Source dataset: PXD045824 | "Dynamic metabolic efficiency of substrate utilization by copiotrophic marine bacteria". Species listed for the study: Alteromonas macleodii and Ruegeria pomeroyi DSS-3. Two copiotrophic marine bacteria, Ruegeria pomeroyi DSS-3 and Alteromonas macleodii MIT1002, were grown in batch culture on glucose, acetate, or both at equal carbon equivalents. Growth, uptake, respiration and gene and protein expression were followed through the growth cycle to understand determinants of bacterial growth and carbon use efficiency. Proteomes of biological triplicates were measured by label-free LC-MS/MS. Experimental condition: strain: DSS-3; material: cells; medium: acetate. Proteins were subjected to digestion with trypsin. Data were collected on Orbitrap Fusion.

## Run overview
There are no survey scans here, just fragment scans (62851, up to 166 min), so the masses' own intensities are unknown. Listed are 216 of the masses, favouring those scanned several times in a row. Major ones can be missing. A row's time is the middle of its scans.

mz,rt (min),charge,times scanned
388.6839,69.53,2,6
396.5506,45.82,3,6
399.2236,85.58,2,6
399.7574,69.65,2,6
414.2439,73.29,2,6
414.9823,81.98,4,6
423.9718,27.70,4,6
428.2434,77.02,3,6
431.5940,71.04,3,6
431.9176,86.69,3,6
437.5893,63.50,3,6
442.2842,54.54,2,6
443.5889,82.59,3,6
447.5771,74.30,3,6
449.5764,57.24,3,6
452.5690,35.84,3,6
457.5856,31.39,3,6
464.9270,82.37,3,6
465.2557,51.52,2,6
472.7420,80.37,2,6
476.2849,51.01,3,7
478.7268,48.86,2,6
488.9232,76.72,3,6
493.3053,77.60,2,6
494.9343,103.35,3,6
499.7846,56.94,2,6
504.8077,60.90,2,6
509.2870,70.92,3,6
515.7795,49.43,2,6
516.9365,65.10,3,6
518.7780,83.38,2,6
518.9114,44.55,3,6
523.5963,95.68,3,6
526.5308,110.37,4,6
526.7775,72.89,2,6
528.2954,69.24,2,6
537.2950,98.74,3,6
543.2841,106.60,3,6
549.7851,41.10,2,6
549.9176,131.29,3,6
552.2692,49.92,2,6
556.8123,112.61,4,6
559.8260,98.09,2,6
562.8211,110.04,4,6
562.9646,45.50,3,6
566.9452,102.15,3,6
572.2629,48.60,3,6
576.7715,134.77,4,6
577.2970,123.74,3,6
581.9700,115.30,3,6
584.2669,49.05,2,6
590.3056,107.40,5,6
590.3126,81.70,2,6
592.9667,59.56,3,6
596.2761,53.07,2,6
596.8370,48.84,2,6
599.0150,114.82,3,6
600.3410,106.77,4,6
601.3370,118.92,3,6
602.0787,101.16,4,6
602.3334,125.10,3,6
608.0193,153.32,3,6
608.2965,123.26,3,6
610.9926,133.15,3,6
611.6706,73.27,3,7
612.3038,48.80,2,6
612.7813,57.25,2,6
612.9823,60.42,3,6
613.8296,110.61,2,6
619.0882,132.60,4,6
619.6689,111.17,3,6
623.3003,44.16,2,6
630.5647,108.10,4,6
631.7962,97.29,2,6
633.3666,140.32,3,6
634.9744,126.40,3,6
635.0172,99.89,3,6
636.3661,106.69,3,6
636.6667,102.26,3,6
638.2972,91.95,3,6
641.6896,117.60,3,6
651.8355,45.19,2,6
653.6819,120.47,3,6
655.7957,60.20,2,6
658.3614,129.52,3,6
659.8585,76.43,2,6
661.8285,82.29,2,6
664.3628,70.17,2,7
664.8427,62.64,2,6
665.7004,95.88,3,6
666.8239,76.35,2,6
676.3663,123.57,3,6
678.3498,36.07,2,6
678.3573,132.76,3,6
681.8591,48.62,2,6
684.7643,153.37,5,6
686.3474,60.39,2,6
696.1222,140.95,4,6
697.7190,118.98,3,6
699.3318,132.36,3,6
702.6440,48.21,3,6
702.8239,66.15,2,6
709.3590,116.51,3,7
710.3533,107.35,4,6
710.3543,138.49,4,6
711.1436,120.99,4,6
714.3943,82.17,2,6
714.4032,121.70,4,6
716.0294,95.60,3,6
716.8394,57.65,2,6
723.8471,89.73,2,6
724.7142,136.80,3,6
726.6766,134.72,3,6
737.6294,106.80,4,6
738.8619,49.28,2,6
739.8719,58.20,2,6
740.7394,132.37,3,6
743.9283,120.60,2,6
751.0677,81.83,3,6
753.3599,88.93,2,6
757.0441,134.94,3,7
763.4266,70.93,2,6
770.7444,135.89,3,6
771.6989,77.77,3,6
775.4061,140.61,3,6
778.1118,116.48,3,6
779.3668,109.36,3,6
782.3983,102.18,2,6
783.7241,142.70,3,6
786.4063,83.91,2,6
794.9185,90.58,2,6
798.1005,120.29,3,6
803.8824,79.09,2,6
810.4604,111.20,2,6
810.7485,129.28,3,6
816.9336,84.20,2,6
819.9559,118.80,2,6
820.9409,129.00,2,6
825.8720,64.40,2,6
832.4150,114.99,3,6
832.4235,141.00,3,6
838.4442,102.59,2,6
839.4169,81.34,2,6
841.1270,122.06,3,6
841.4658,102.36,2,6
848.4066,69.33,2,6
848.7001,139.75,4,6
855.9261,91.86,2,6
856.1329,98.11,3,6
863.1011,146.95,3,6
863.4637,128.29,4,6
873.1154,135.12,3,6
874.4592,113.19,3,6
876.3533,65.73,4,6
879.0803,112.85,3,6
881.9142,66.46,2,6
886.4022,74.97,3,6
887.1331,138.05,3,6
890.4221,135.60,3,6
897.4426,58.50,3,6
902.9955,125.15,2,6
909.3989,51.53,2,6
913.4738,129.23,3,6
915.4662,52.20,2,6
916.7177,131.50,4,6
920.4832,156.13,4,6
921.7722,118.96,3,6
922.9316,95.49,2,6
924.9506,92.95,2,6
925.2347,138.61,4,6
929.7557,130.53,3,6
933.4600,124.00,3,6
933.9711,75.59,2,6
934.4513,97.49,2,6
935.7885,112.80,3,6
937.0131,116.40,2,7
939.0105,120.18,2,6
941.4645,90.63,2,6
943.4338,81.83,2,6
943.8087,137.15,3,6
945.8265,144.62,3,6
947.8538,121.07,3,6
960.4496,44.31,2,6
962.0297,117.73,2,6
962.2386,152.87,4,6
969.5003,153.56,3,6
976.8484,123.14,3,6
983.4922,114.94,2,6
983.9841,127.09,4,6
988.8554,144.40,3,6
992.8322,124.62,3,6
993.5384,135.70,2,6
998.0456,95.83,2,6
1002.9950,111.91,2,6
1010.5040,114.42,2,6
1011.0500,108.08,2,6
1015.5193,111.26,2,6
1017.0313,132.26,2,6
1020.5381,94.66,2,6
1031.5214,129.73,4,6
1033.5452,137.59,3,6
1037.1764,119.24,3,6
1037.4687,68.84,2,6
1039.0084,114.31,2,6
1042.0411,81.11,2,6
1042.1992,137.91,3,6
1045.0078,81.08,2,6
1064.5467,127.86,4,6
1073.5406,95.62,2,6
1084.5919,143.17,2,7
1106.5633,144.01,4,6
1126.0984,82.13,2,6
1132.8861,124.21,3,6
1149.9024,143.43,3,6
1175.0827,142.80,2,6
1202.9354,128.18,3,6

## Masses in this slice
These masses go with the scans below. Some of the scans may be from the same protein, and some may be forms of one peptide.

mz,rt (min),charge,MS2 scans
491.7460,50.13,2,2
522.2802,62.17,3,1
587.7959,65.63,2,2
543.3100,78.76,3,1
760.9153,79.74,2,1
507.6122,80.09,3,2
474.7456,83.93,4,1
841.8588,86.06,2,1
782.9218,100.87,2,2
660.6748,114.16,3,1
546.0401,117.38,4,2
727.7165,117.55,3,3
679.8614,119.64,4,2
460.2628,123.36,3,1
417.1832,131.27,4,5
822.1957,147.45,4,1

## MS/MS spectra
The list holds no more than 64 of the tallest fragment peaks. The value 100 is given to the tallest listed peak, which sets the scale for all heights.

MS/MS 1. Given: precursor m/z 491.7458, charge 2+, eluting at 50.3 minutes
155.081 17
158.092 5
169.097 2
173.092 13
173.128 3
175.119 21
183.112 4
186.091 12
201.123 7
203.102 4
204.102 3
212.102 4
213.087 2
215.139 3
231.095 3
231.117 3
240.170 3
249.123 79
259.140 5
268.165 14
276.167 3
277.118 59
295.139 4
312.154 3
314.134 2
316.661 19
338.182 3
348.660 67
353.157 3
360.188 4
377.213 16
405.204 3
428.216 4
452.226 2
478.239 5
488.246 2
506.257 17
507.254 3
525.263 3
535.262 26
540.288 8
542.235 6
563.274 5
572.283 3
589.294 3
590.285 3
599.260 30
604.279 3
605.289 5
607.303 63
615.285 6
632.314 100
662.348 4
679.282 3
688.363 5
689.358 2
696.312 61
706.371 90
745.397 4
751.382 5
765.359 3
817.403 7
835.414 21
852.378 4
Peptide call: FEVTETTR
Conf.: 99%
Lower-ranked matches: -
Source protein: coproporphyrinogen oxidase (hemF, Q5LMB0)
Peak assignments: y6 706.371, a2 249.123, y5 607.303, b2 277.118, y7 835.414, y1 175.119, y4 506.257, y3 377.213, y7-H2O 817.403, int(VT) 201.123, y1-NH3 158.092, y2-NH3 259.140, y6-H2O 688.363, y3-NH3 360.188, int(VT-H2O) 183.112, int(TT) 203.102, y2 276.167, int(VT-CO) 173.128, y5-H2O 589.294, y4-H2O 488.246
Probable co-eluting peptide: LQDAPPPPNPGGGPR, charge 3, m/z 490.59; its peaks: b4 428.216, b5 525.263, y6 540.288, y8 751.382

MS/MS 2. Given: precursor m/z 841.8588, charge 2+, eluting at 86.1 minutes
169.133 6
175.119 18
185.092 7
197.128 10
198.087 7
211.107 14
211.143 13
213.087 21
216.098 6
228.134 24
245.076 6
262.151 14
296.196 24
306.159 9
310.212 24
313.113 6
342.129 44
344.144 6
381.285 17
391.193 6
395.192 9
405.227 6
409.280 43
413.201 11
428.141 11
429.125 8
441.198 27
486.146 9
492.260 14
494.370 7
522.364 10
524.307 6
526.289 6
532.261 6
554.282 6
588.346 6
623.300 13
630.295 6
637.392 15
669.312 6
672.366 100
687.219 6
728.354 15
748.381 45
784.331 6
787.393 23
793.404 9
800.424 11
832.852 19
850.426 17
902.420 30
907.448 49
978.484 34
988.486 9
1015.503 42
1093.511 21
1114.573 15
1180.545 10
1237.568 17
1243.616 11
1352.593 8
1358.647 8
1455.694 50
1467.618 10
Peptide call: QSDDGSDAGGGLMSVMR
Conf.: 99%
Lower-ranked matches: -
Source protein: coproporphyrinogen oxidase (hemF, Q5LMB0)
Peak assignments: y9 907.448, y10 978.484, int(GGL) 228.134, y11 1093.511, precursor-H2O^2 832.852, y1 175.119, y13 1237.568, y8 850.426, y4 492.260, y5 623.300, b4-H2O 428.141, y15 1467.618, y12 1180.545, y7 793.404, b5-NH3 486.146, y2 306.159, y14 1352.593, b4-NH3 429.125, b2-H2O 198.087, b7-H2O 687.219, b2 216.098, b3-H2O 313.113, y3 405.227

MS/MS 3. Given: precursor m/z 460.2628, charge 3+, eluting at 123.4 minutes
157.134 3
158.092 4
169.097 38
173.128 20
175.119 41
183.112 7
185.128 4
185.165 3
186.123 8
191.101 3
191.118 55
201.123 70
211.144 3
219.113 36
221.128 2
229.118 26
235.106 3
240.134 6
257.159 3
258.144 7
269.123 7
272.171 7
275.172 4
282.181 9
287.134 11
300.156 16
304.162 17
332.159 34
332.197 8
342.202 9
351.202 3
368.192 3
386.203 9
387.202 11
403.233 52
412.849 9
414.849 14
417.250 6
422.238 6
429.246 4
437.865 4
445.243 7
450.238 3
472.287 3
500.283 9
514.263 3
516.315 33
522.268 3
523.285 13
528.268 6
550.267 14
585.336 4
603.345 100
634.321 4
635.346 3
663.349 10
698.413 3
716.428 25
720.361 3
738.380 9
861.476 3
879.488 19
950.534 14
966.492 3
Peptide call: AFLPAYLSLVER
Conf.: 99%
Lower-ranked matches: -
Source protein: coproporphyrinogen oxidase (hemF, Q5LMB0)
Peak assignments: y5 603.345, int(LS) 201.123, a2 191.118, y3 403.233, y1 175.119, int(PA) 169.097, b2 219.113, int(PAY) 332.159, y4 516.315, int(VE) 229.118, y6 716.428, int(LS-CO) 173.128, y7 879.488, y2 304.162, y8 950.534, y2-NH3 287.134, b6 663.349, b5 500.283, int(LVE) 342.202, y3-NH3 386.203, int(LPA) 282.181, b3 332.197, int(LPAY) 445.243, int(LS-H2O) 183.112, b4 429.246, y1-NH3 158.092, y5-H2O 585.336, y7-H2O 861.476, int(AY) 235.106, int(LP) 211.144, y6-H2O 698.413

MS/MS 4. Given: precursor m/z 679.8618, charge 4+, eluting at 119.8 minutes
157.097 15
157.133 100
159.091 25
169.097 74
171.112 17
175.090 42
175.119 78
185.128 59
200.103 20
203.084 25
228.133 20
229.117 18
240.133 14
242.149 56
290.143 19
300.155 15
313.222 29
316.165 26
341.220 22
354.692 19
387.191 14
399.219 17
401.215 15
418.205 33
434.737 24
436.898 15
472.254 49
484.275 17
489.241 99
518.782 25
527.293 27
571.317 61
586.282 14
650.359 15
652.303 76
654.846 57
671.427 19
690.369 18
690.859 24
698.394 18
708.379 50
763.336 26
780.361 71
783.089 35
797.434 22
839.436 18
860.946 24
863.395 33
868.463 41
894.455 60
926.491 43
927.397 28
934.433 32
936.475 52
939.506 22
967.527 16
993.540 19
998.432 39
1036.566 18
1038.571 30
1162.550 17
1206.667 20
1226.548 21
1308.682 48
Peptide call: MAPAPLRAPDFAVAPAFVWHVAPER
Conf.: 90%
Lower-ranked matches: -
Source protein: AAA+ ATPase domain-containing protein (SPO2680, Q5LQ16)
Peak assignments: y1 175.119, y5 571.317, y7 894.455, y11^2 654.846, y6 708.379, y4 472.254, y11 1308.682, a2 175.090, int(PAF) 316.165, b2 203.084, immonium W 159.091, y6^2 354.692, y12^2 690.369, y11^3 436.898, y3 401.215, int(PLRAPD) 650.359, int(APA) 240.133
Probable co-eluting peptide: AIGVAQSALDIAM[Oxidation]QYAQDR, charge 3, m/z 679.67; its peaks: b2 185.128, b3 242.149, y2 290.143, b4 341.220, y3 418.205, y4 489.241, y5 652.303, y6 780.361, b10 926.491, y7 927.397, y8 998.432, y10 1226.548

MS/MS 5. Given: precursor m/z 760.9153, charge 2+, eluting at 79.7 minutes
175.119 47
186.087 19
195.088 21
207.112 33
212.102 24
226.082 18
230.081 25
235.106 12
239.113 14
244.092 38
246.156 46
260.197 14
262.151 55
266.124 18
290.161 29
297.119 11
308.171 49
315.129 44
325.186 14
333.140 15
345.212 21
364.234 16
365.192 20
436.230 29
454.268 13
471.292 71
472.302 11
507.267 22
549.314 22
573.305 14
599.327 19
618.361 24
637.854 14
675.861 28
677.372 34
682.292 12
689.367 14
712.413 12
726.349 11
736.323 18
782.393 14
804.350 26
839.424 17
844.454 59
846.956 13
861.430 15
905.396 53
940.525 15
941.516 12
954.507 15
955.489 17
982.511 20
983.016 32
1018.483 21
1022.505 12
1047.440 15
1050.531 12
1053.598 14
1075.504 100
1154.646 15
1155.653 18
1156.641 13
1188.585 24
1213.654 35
Peptide call: AVHGALQPEFPNLK
Conf.: 99%
Lower-ranked matches: -
Source protein: AAA+ ATPase domain-containing protein (SPO2680, Q5LQ16)
Peak assignments: y4 471.292, y7 844.454, b3 308.171, y11 1213.654, b7 677.372, b5 436.230, b3-H2O 290.161, y12^2 675.861, y5 618.361, b6 549.314, b4 365.192, int(HGA) 266.124, y8-NH3 955.489, y8-H2O 954.507, int(PNL) 325.186, y2 260.197, y4-NH3 454.268, y10 1156.641, b10 1050.531
Probable co-eluting peptide: SSSALGLTYTYDSR, charge 2, m/z 760.86; its peaks: y1 175.119, y2 262.151, b4 333.140, y6 804.350, y7 905.396, y8 1018.483, y9 1075.504, y10 1188.585

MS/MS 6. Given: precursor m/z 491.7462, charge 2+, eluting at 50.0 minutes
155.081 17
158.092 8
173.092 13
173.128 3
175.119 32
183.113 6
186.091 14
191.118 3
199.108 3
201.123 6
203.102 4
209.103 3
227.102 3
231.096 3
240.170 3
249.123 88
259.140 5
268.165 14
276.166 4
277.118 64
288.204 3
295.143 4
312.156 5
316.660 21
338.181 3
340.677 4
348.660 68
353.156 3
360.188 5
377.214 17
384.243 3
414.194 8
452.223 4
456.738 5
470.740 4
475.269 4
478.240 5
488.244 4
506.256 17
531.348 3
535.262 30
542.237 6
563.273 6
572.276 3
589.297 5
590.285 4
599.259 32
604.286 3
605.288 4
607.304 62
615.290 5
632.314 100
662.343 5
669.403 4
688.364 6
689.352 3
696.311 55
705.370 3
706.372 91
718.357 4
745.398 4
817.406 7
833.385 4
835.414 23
The same precursor as scan 1 and at about the same time. Recurring here: that scan's b2, y1, y2, y3, y4, y5, y6 and y7.
Peptide call: FEVTETTR
Conf.: 99%
Lower-ranked matches: -
Source protein: coproporphyrinogen oxidase (hemF, Q5LMB0)
Peak assignments: y6 706.372, a2 249.123, b2 277.118, y5 607.304, y1 175.119, y7 835.414, y3 377.214, y4 506.256, y1-NH3 158.092, y7-H2O 817.406, int(VT) 201.123, y6-H2O 688.364, int(VT-H2O) 183.113, y2-NH3 259.140, y5-H2O 589.297, y3-NH3 360.188, y2 276.166, int(TT) 203.102, y4-H2O 488.244, int(TE) 231.096, y6-NH3 689.352, int(VT-CO) 173.128

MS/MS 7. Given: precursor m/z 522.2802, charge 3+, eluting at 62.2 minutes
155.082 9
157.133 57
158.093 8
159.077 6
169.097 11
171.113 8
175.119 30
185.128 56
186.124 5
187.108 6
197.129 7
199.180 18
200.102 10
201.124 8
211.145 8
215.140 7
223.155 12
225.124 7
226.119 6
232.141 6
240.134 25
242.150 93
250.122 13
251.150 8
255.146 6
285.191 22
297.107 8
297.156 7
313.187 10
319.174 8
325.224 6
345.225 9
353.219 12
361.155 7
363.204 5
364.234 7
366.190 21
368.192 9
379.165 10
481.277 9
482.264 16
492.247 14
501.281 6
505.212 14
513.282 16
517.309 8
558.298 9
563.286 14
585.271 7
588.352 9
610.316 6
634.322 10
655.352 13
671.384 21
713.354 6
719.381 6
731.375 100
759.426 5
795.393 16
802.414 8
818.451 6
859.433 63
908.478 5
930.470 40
Peptide call: VGVNISTVYGTLGER
Conf.: 90%
Lower-ranked matches: -
Source protein: coproporphyrinogen oxidase (hemF, Q5LMB0)
Peak assignments: y1 175.119, b7 671.384, y7 795.393, y12^2 655.352, y5-NH3 558.298, y1-NH3 158.093

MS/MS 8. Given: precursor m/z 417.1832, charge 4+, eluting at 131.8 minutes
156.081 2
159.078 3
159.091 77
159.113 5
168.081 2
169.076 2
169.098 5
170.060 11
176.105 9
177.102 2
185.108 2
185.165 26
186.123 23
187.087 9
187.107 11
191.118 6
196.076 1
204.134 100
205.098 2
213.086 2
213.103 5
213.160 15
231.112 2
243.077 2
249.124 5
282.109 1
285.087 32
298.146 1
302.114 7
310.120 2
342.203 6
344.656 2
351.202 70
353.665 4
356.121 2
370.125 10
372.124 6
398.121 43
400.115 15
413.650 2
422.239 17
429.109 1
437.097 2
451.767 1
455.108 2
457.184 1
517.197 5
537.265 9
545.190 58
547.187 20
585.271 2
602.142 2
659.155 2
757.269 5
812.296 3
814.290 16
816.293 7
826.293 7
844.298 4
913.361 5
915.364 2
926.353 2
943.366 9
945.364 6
Peptide call: unassigned

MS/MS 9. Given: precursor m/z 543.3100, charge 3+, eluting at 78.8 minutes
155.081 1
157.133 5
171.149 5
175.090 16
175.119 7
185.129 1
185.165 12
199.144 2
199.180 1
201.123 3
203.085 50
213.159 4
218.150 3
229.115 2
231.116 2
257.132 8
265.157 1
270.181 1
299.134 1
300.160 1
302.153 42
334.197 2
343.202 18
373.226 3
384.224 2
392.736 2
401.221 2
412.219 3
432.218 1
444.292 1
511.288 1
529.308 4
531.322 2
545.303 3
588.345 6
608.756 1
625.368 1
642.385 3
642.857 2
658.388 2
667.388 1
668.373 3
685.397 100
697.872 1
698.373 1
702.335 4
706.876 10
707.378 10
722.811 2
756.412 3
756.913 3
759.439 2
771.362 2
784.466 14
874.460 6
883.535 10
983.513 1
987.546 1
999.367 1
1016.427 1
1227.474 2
Peptide call: LVELQREDLPSVAR via the M+3 peak
Conf.: 70%
Lower-ranked matches: -
Source protein: AAA+ ATPase domain-containing protein (SPO2680, Q5LQ16), if the peptide is right
Peak assignments: a2 185.165, y12^2+i 707.378, y12^2 706.876, y1 175.119, y5 529.308, b2 213.159, y13^2+i 756.913, y13^2 756.412, y6-NH3 625.368, b8 983.513, y12-H2O^2+i 698.373, y5^2 265.157, y12-H2O^2 697.872

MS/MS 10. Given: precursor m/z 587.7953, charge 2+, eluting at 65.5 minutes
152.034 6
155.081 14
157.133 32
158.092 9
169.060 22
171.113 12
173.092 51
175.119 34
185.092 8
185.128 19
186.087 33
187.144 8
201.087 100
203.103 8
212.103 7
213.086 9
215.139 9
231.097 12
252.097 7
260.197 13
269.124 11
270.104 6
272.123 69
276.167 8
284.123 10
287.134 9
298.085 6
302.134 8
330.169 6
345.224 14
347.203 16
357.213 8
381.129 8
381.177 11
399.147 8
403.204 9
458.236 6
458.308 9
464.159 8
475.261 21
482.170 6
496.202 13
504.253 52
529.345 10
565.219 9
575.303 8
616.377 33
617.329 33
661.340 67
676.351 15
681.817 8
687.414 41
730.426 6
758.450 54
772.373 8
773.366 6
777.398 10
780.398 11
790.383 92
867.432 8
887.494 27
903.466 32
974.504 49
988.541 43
Peptide call: AEAIEWQATR
Conf.: 99%
Lower-ranked matches: -
Source protein: AAA+ ATPase domain-containing protein (SPO2680, Q5LQ16)
Peak assignments: b2 201.087, y6 790.383, b3 272.123, y5 661.340, a2 173.092, y8 974.504, y1 175.119, y7 903.466, int(AI-CO) 157.133, y4 475.261, int(AI) 185.128, y3 347.203, y1-NH3 158.092, y6-H2O 772.373, y2 276.167, y4-NH3 458.236
Probable co-eluting peptide: GQTEAASALGLR, charge 2, m/z 587.31; its peaks: b2 186.087, b3 287.134, y3 345.224, y4 458.308, y5 529.345, y6 616.377, y7 687.414, y8 758.450, y9 887.494, y10 988.541

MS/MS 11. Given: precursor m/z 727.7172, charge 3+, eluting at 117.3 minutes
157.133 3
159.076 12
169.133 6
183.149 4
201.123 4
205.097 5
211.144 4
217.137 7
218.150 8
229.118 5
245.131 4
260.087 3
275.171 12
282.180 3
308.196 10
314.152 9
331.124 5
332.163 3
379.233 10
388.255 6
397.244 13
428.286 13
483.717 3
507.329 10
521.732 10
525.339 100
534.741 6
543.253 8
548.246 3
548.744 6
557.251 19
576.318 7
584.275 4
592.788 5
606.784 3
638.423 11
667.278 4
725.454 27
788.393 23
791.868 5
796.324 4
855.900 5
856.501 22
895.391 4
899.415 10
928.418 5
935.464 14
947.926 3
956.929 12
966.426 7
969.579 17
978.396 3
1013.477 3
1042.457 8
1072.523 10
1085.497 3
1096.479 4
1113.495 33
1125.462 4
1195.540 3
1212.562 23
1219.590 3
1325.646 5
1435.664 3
Peptide call: FGLETGHDANAVLMSLPPLAK
Conf.: 99%
Lower-ranked matches: -
Source protein: coproporphyrinogen oxidase (hemF, Q5LMB0)
Peak assignments: y5 525.339, b11 1113.495, y7 725.454, b12 1212.562, y8 856.501, b11^2 557.251, y9 969.579, y4 428.286, y6 638.423, int(LPP) 308.196, int(PPLA) 379.233, b10^2 521.732, int(LMS-H2O) 314.152, y2 218.150, b10 1042.457, int(LM-CO) 217.137, b13 1325.646, b9 928.418, b2 205.097, int(LP) 211.144, int(LP-CO) 183.149, y2-NH3 201.123, int(LM) 245.131, int(LMS) 332.163, b11-H2O^2 548.246, b12-NH3 1195.540, int(PLA) 282.180, a11 1085.497, b12^2 606.784
Probable co-eluting peptide: SAIDSGAFDTFHFPDGMIGAK, charge 3, m/z 728.67; its peaks: b2 159.076, y3 275.171, y4 388.255, y6 576.318, y8 788.393, y9 935.464, y10 1072.523, y11 1219.590, y13 1435.664

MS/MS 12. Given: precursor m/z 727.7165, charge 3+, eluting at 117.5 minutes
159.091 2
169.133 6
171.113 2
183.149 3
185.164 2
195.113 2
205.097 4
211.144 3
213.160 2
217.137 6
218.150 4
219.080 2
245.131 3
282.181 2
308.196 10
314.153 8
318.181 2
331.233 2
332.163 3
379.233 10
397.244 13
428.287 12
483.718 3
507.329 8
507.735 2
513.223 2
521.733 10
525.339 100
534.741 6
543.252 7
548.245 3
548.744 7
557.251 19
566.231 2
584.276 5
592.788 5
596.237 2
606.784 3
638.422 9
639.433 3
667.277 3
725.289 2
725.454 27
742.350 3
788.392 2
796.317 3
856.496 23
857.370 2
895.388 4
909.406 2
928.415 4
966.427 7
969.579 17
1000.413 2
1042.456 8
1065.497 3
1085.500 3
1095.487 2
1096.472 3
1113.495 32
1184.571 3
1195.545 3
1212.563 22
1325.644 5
The same precursor as scan 11 and at about the same time. Recurring here: that scan's b13, y2, y4, y5, y6, y7, y8 and y9.
Peptide call: FGLETGHDANAVLMSLPPLAK
Conf.: 99%
Lower-ranked matches: -
Source protein: coproporphyrinogen oxidase (hemF, Q5LMB0)
Peak assignments: y5 525.339, b11 1113.495, y7 725.454, y8 856.496, b12 1212.563, b11^2 557.251, y9 969.579, y4 428.287, b10^2 521.733, int(PPLA) 379.233, int(LPP) 308.196, y6 638.422, int(LMS-H2O) 314.153, b10 1042.456, int(LM-CO) 217.137, b13 1325.644, y2 218.150, b9 928.415, b2 205.097, int(LP) 211.144, b11-H2O^2 548.245, int(LM) 245.131, b12^2 606.784, int(LMS) 332.163, a12 1184.571, b12-NH3 1195.545, int(LP-CO) 183.149, a11 1085.500, b11-NH3 1096.472, b7 742.350, int(VL-CO) 185.164, b10-NH3^2 513.223, int(PLA) 282.181, b3 318.181, int(VL) 213.160, b11-H2O 1095.487, b8 857.370, y3 331.233, int(MS) 219.080, int(PP) 195.113, int(GL) 171.113

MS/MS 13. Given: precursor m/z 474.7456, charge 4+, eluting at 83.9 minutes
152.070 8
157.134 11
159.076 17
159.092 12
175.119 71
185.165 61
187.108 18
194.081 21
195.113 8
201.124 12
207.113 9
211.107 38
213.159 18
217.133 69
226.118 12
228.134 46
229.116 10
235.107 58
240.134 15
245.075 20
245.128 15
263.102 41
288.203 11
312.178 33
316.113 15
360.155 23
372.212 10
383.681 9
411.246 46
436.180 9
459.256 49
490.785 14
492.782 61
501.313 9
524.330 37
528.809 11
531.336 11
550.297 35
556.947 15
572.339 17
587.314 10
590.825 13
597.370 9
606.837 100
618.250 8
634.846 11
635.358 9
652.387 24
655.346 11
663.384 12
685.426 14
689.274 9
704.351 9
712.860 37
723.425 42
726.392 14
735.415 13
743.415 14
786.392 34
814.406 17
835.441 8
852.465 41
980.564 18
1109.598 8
Peptide call: VQPFDEAEKEAQLVHR
Conf.: 99%
Lower-ranked matches: -
Source protein: coproporphyrinogen oxidase (hemF, Q5LMB0)
Peak assignments: y1 175.119, y3 411.246, b2 228.134, y6 723.425, y7 852.465, b2-NH3 211.107, y4 524.330, y12^2 712.860, y13^2 786.392, y2 312.178, y5 652.387, int(PFD) 360.155, y8 980.564, y14^3 556.947, int(DEA) 316.113, y8^2 490.785, y10^2 590.825, y11^2 655.346, y5-NH3 635.358, y12-NH3^2 704.351, int(PFDEAE) 689.274, y7-NH3 835.441, y9 1109.598

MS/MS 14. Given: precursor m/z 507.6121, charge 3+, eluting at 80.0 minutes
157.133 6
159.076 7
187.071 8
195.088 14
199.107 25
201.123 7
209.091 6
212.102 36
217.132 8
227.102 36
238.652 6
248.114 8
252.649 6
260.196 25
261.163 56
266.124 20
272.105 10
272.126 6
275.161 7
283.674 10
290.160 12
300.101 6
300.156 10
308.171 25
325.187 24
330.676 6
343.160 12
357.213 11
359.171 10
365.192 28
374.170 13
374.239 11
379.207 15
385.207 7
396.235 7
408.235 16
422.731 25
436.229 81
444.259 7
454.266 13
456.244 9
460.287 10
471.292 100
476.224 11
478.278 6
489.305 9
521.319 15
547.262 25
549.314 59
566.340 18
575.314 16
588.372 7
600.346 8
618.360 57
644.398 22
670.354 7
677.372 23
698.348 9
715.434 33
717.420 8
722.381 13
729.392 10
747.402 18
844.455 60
Same neutral mass as scan 5, at another charge and at about the same time. Recurring here: scan 5's b4, b5, b6, b7, y2, y4, y5 and y7.
Peptide call: AVHGALQPEFPNLK
Conf.: 99%
Lower-ranked matches: -
Source protein: AAA+ ATPase domain-containing protein (SPO2680, Q5LQ16)
Peak assignments: y4 471.292, b5 436.229, y7 844.455, b6 549.314, y5 618.360, int(PN) 212.102, int(PE) 227.102, b4 365.192, int(PE-CO) 199.107, b3 308.171, y2 260.196, y7^2 422.731, int(PNL) 325.187, b7 677.372, int(HGA) 266.124, y6 747.402, a5 408.235, a6 521.319, int(HGAL) 379.207, int(HG) 195.088, int(PEF) 374.170, y4-NH3 454.266, b3-H2O 290.160, y3 374.239, y3-NH3 357.213, y6-H2O 729.392, int(FPN) 359.171, int(PEFPNL) 698.348, b6^2 275.161, int(PE-H2O) 209.091, b7-NH3^2 330.676

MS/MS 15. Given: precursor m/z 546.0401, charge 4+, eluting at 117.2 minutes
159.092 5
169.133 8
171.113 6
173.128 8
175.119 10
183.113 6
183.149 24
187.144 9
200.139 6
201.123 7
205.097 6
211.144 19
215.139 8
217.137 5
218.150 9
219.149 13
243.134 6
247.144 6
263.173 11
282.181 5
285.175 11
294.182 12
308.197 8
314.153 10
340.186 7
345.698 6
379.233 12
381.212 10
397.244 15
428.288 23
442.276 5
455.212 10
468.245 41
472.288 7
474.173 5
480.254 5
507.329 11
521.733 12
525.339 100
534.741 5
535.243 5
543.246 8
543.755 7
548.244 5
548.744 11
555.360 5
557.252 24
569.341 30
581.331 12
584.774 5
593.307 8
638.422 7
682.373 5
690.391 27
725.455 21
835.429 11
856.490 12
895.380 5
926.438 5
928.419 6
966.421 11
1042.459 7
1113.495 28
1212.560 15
Same neutral mass as scan 11, in a different charge state and at about the same time. The peaks in common include that scan's b11^2, b12, y2, y4, y5, y6, y7 and y8.
Peptide call: FGLETGHDANAVLMSLPPLAK
Conf.: 99%
Lower-ranked matches: -
Source protein: coproporphyrinogen oxidase (hemF, Q5LMB0)
Peak assignments: y5 525.339, b11 1113.495, b11^2 557.252, y4 428.288, y7 725.455, b12 1212.560, y8 856.490, b10^2 521.733, int(PPLA) 379.233, b11-NH3^2 548.744, y5^2 263.173, y2 218.150, int(LPP) 308.197, y6 638.422, y2-NH3 201.123, b10 1042.459, b2 205.097, y2-H2O 200.139, b9 928.419, int(PLA) 282.181, b11-H2O^2 548.244

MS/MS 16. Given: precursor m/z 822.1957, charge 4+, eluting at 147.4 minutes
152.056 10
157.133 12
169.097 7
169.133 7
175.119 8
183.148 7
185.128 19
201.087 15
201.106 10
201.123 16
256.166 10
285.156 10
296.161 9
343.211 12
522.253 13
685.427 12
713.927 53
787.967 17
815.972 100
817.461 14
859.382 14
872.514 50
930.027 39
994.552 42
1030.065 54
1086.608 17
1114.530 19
Peptide call: NGIASTDAQALAIAEDIGFPLVIRPSYVLGGR via the M+1 peak
Conf.: 90%
Lower-ranked matches: -
Source protein: Carbamoyl phosphate synthase large chain (carB, Q5LUX9)
Peak assignments: y15^2 815.972, y19^2 1030.065, y13^2 713.927, y16^2 872.514, y18^2 994.552, y17^2 930.027, int(IA) 185.128, y20^2 1086.608, int(AE) 201.087, int(IA-CO) 157.133, b3 285.156, int(ALA) 256.166, y1 175.119

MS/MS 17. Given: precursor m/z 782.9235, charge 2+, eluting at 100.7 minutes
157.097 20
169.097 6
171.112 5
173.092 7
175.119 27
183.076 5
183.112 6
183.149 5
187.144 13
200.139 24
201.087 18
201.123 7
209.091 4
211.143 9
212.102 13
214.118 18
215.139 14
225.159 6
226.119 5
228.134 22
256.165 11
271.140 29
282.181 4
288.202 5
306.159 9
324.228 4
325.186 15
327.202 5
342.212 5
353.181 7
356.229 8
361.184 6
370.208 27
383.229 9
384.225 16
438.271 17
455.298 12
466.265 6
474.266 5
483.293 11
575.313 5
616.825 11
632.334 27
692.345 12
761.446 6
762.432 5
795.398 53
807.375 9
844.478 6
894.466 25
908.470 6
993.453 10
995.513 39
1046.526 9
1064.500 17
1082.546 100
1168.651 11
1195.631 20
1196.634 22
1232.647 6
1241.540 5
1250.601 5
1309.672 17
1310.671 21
Peptide call: VGVNISTVYGTLGER
Conf.: 90%
Lower-ranked matches: -
Source protein: coproporphyrinogen oxidase (hemF, Q5LMB0)
Peak assignments: y10 1082.546, y7 795.398, y9 995.513, int(GVN) 271.140, y1 175.119, y6 632.334, b4 370.208, y8 894.466, int(NI-CO) 200.139, int(NI) 228.134, y11+i 1196.634, y12+i 1310.671, y11 1195.631, b2 157.097, int(VN) 214.118, y12 1309.672, int(GVNI) 384.225, int(TL) 215.139, int(TL-CO) 187.144, a5 455.298, b5 483.293, b3 256.165, int(IS) 201.123, b4-NH3 353.181, int(IS-H2O) 183.112, y3 361.184, b5-NH3 466.265, y4 474.266, int(LG) 171.112, int(VNI) 327.202, y5 575.313, a4 342.212

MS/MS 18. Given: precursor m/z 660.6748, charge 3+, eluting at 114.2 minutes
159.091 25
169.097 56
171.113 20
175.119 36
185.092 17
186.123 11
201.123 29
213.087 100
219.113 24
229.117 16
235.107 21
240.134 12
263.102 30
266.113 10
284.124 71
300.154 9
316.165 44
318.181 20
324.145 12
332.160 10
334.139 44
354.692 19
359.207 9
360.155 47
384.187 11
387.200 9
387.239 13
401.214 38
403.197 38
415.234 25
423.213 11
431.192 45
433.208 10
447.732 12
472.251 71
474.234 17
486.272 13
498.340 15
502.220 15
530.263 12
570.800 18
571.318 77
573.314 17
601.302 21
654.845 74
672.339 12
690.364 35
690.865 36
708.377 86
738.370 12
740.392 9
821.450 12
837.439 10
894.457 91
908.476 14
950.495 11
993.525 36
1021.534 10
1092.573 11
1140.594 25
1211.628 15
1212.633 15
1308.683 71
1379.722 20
Compared with scan 4, the neutral mass is about 736.42 Da lighter. Recurring here: scan 4's y4, y5, y6, y6^2, y7, y11, y11^2 and y12^2.
Peptide call: APDFAVAPAFVWHVAPER
Conf.: 99%
Lower-ranked matches: -
Source protein: AAA+ ATPase domain-containing protein (SPO2680, Q5LQ16)
Peak assignments: int(PD) 213.087, y7 894.457, y6 708.377, y5 571.318, y11^2 654.845, b3 284.124, y4 472.251, y11 1308.683, b2 169.097, int(PDF) 360.155, b4 431.192, int(DFA) 334.139, int(PAF) 316.165, a4 403.197, y3 401.214, y1 175.119, y12^2+i 690.865, y8 993.525, y12^2 690.364, int(DF) 263.102, int(PAFV) 415.234, y9 1140.594, immonium W 159.091, int(FA) 219.113, b6 601.302, int(DF-CO) 235.107, y12 1379.722, int(AV) 171.113, int(FAV) 318.181, y6^2 354.692, y9^2 570.800, int(PD-CO) 185.092, y10+i 1212.633, y10 1211.628, int(APA) 240.134, int(PAFVWH) 738.370, y7^2 447.732, int(PDFAV) 530.263, b7 672.339, int(WH) 324.145, y3-NH3 384.187, int(VWH) 423.213, int(DFAV) 433.208, b3-H2O 266.113, int(APAF) 387.200

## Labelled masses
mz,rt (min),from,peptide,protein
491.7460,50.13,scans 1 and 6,FEVTETTR,hemF
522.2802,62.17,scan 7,VGVNISTVYGTLGER,hemF
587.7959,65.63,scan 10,AEAIEWQATR,AAA+ ATPase domain-containing protein (Q5LQ16)
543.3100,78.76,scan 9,LVELQREDLPSVAR via the M+3 peak (uncertain),"AAA+ ATPase domain-containing protein (Q5LQ16), if the peptide is right"
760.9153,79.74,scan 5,AVHGALQPEFPNLK,AAA+ ATPase domain-containing protein (Q5LQ16)
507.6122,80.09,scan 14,AVHGALQPEFPNLK,AAA+ ATPase domain-containing protein (Q5LQ16)
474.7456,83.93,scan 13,VQPFDEAEKEAQLVHR,hemF
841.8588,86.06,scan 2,QSDDGSDAGGGLMSVMR,hemF
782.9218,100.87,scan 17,VGVNISTVYGTLGER,hemF
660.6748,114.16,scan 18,APDFAVAPAFVWHVAPER,AAA+ ATPase domain-containing protein (Q5LQ16)
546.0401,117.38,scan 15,FGLETGHDANAVLMSLPPLAK,hemF
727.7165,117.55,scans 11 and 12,FGLETGHDANAVLMSLPPLAK,hemF
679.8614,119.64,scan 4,MAPAPLRAPDFAVAPAFVWHVAPER,AAA+ ATPase domain-containing protein (Q5LQ16)
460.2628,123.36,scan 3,AFLPAYLSLVER,hemF
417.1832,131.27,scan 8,unlabelled,-
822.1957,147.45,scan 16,NGIASTDAQALAIAEDIGFPLVIRPSYVLGGR via the M+1 peak,carB

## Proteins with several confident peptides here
- Scans 1, 2, 3, 6, 7, 11, 12, 13, 15 and 17: 6 peptides of coproporphyrinogen oxidase (hemF, Q5LMB0). These scans cover residues 44-68, 76-90, 227-238, 241-256 and 272-292 of its 294 residues.
- Scans 4, 5, 10, 14 and 18: 4 peptides of AAA+ ATPase domain-containing protein (SPO2680, Q5LQ16). These scans cover residues 16-40, 97-110 and 247-256 of its 280 residues. Scan 9 may belong here too.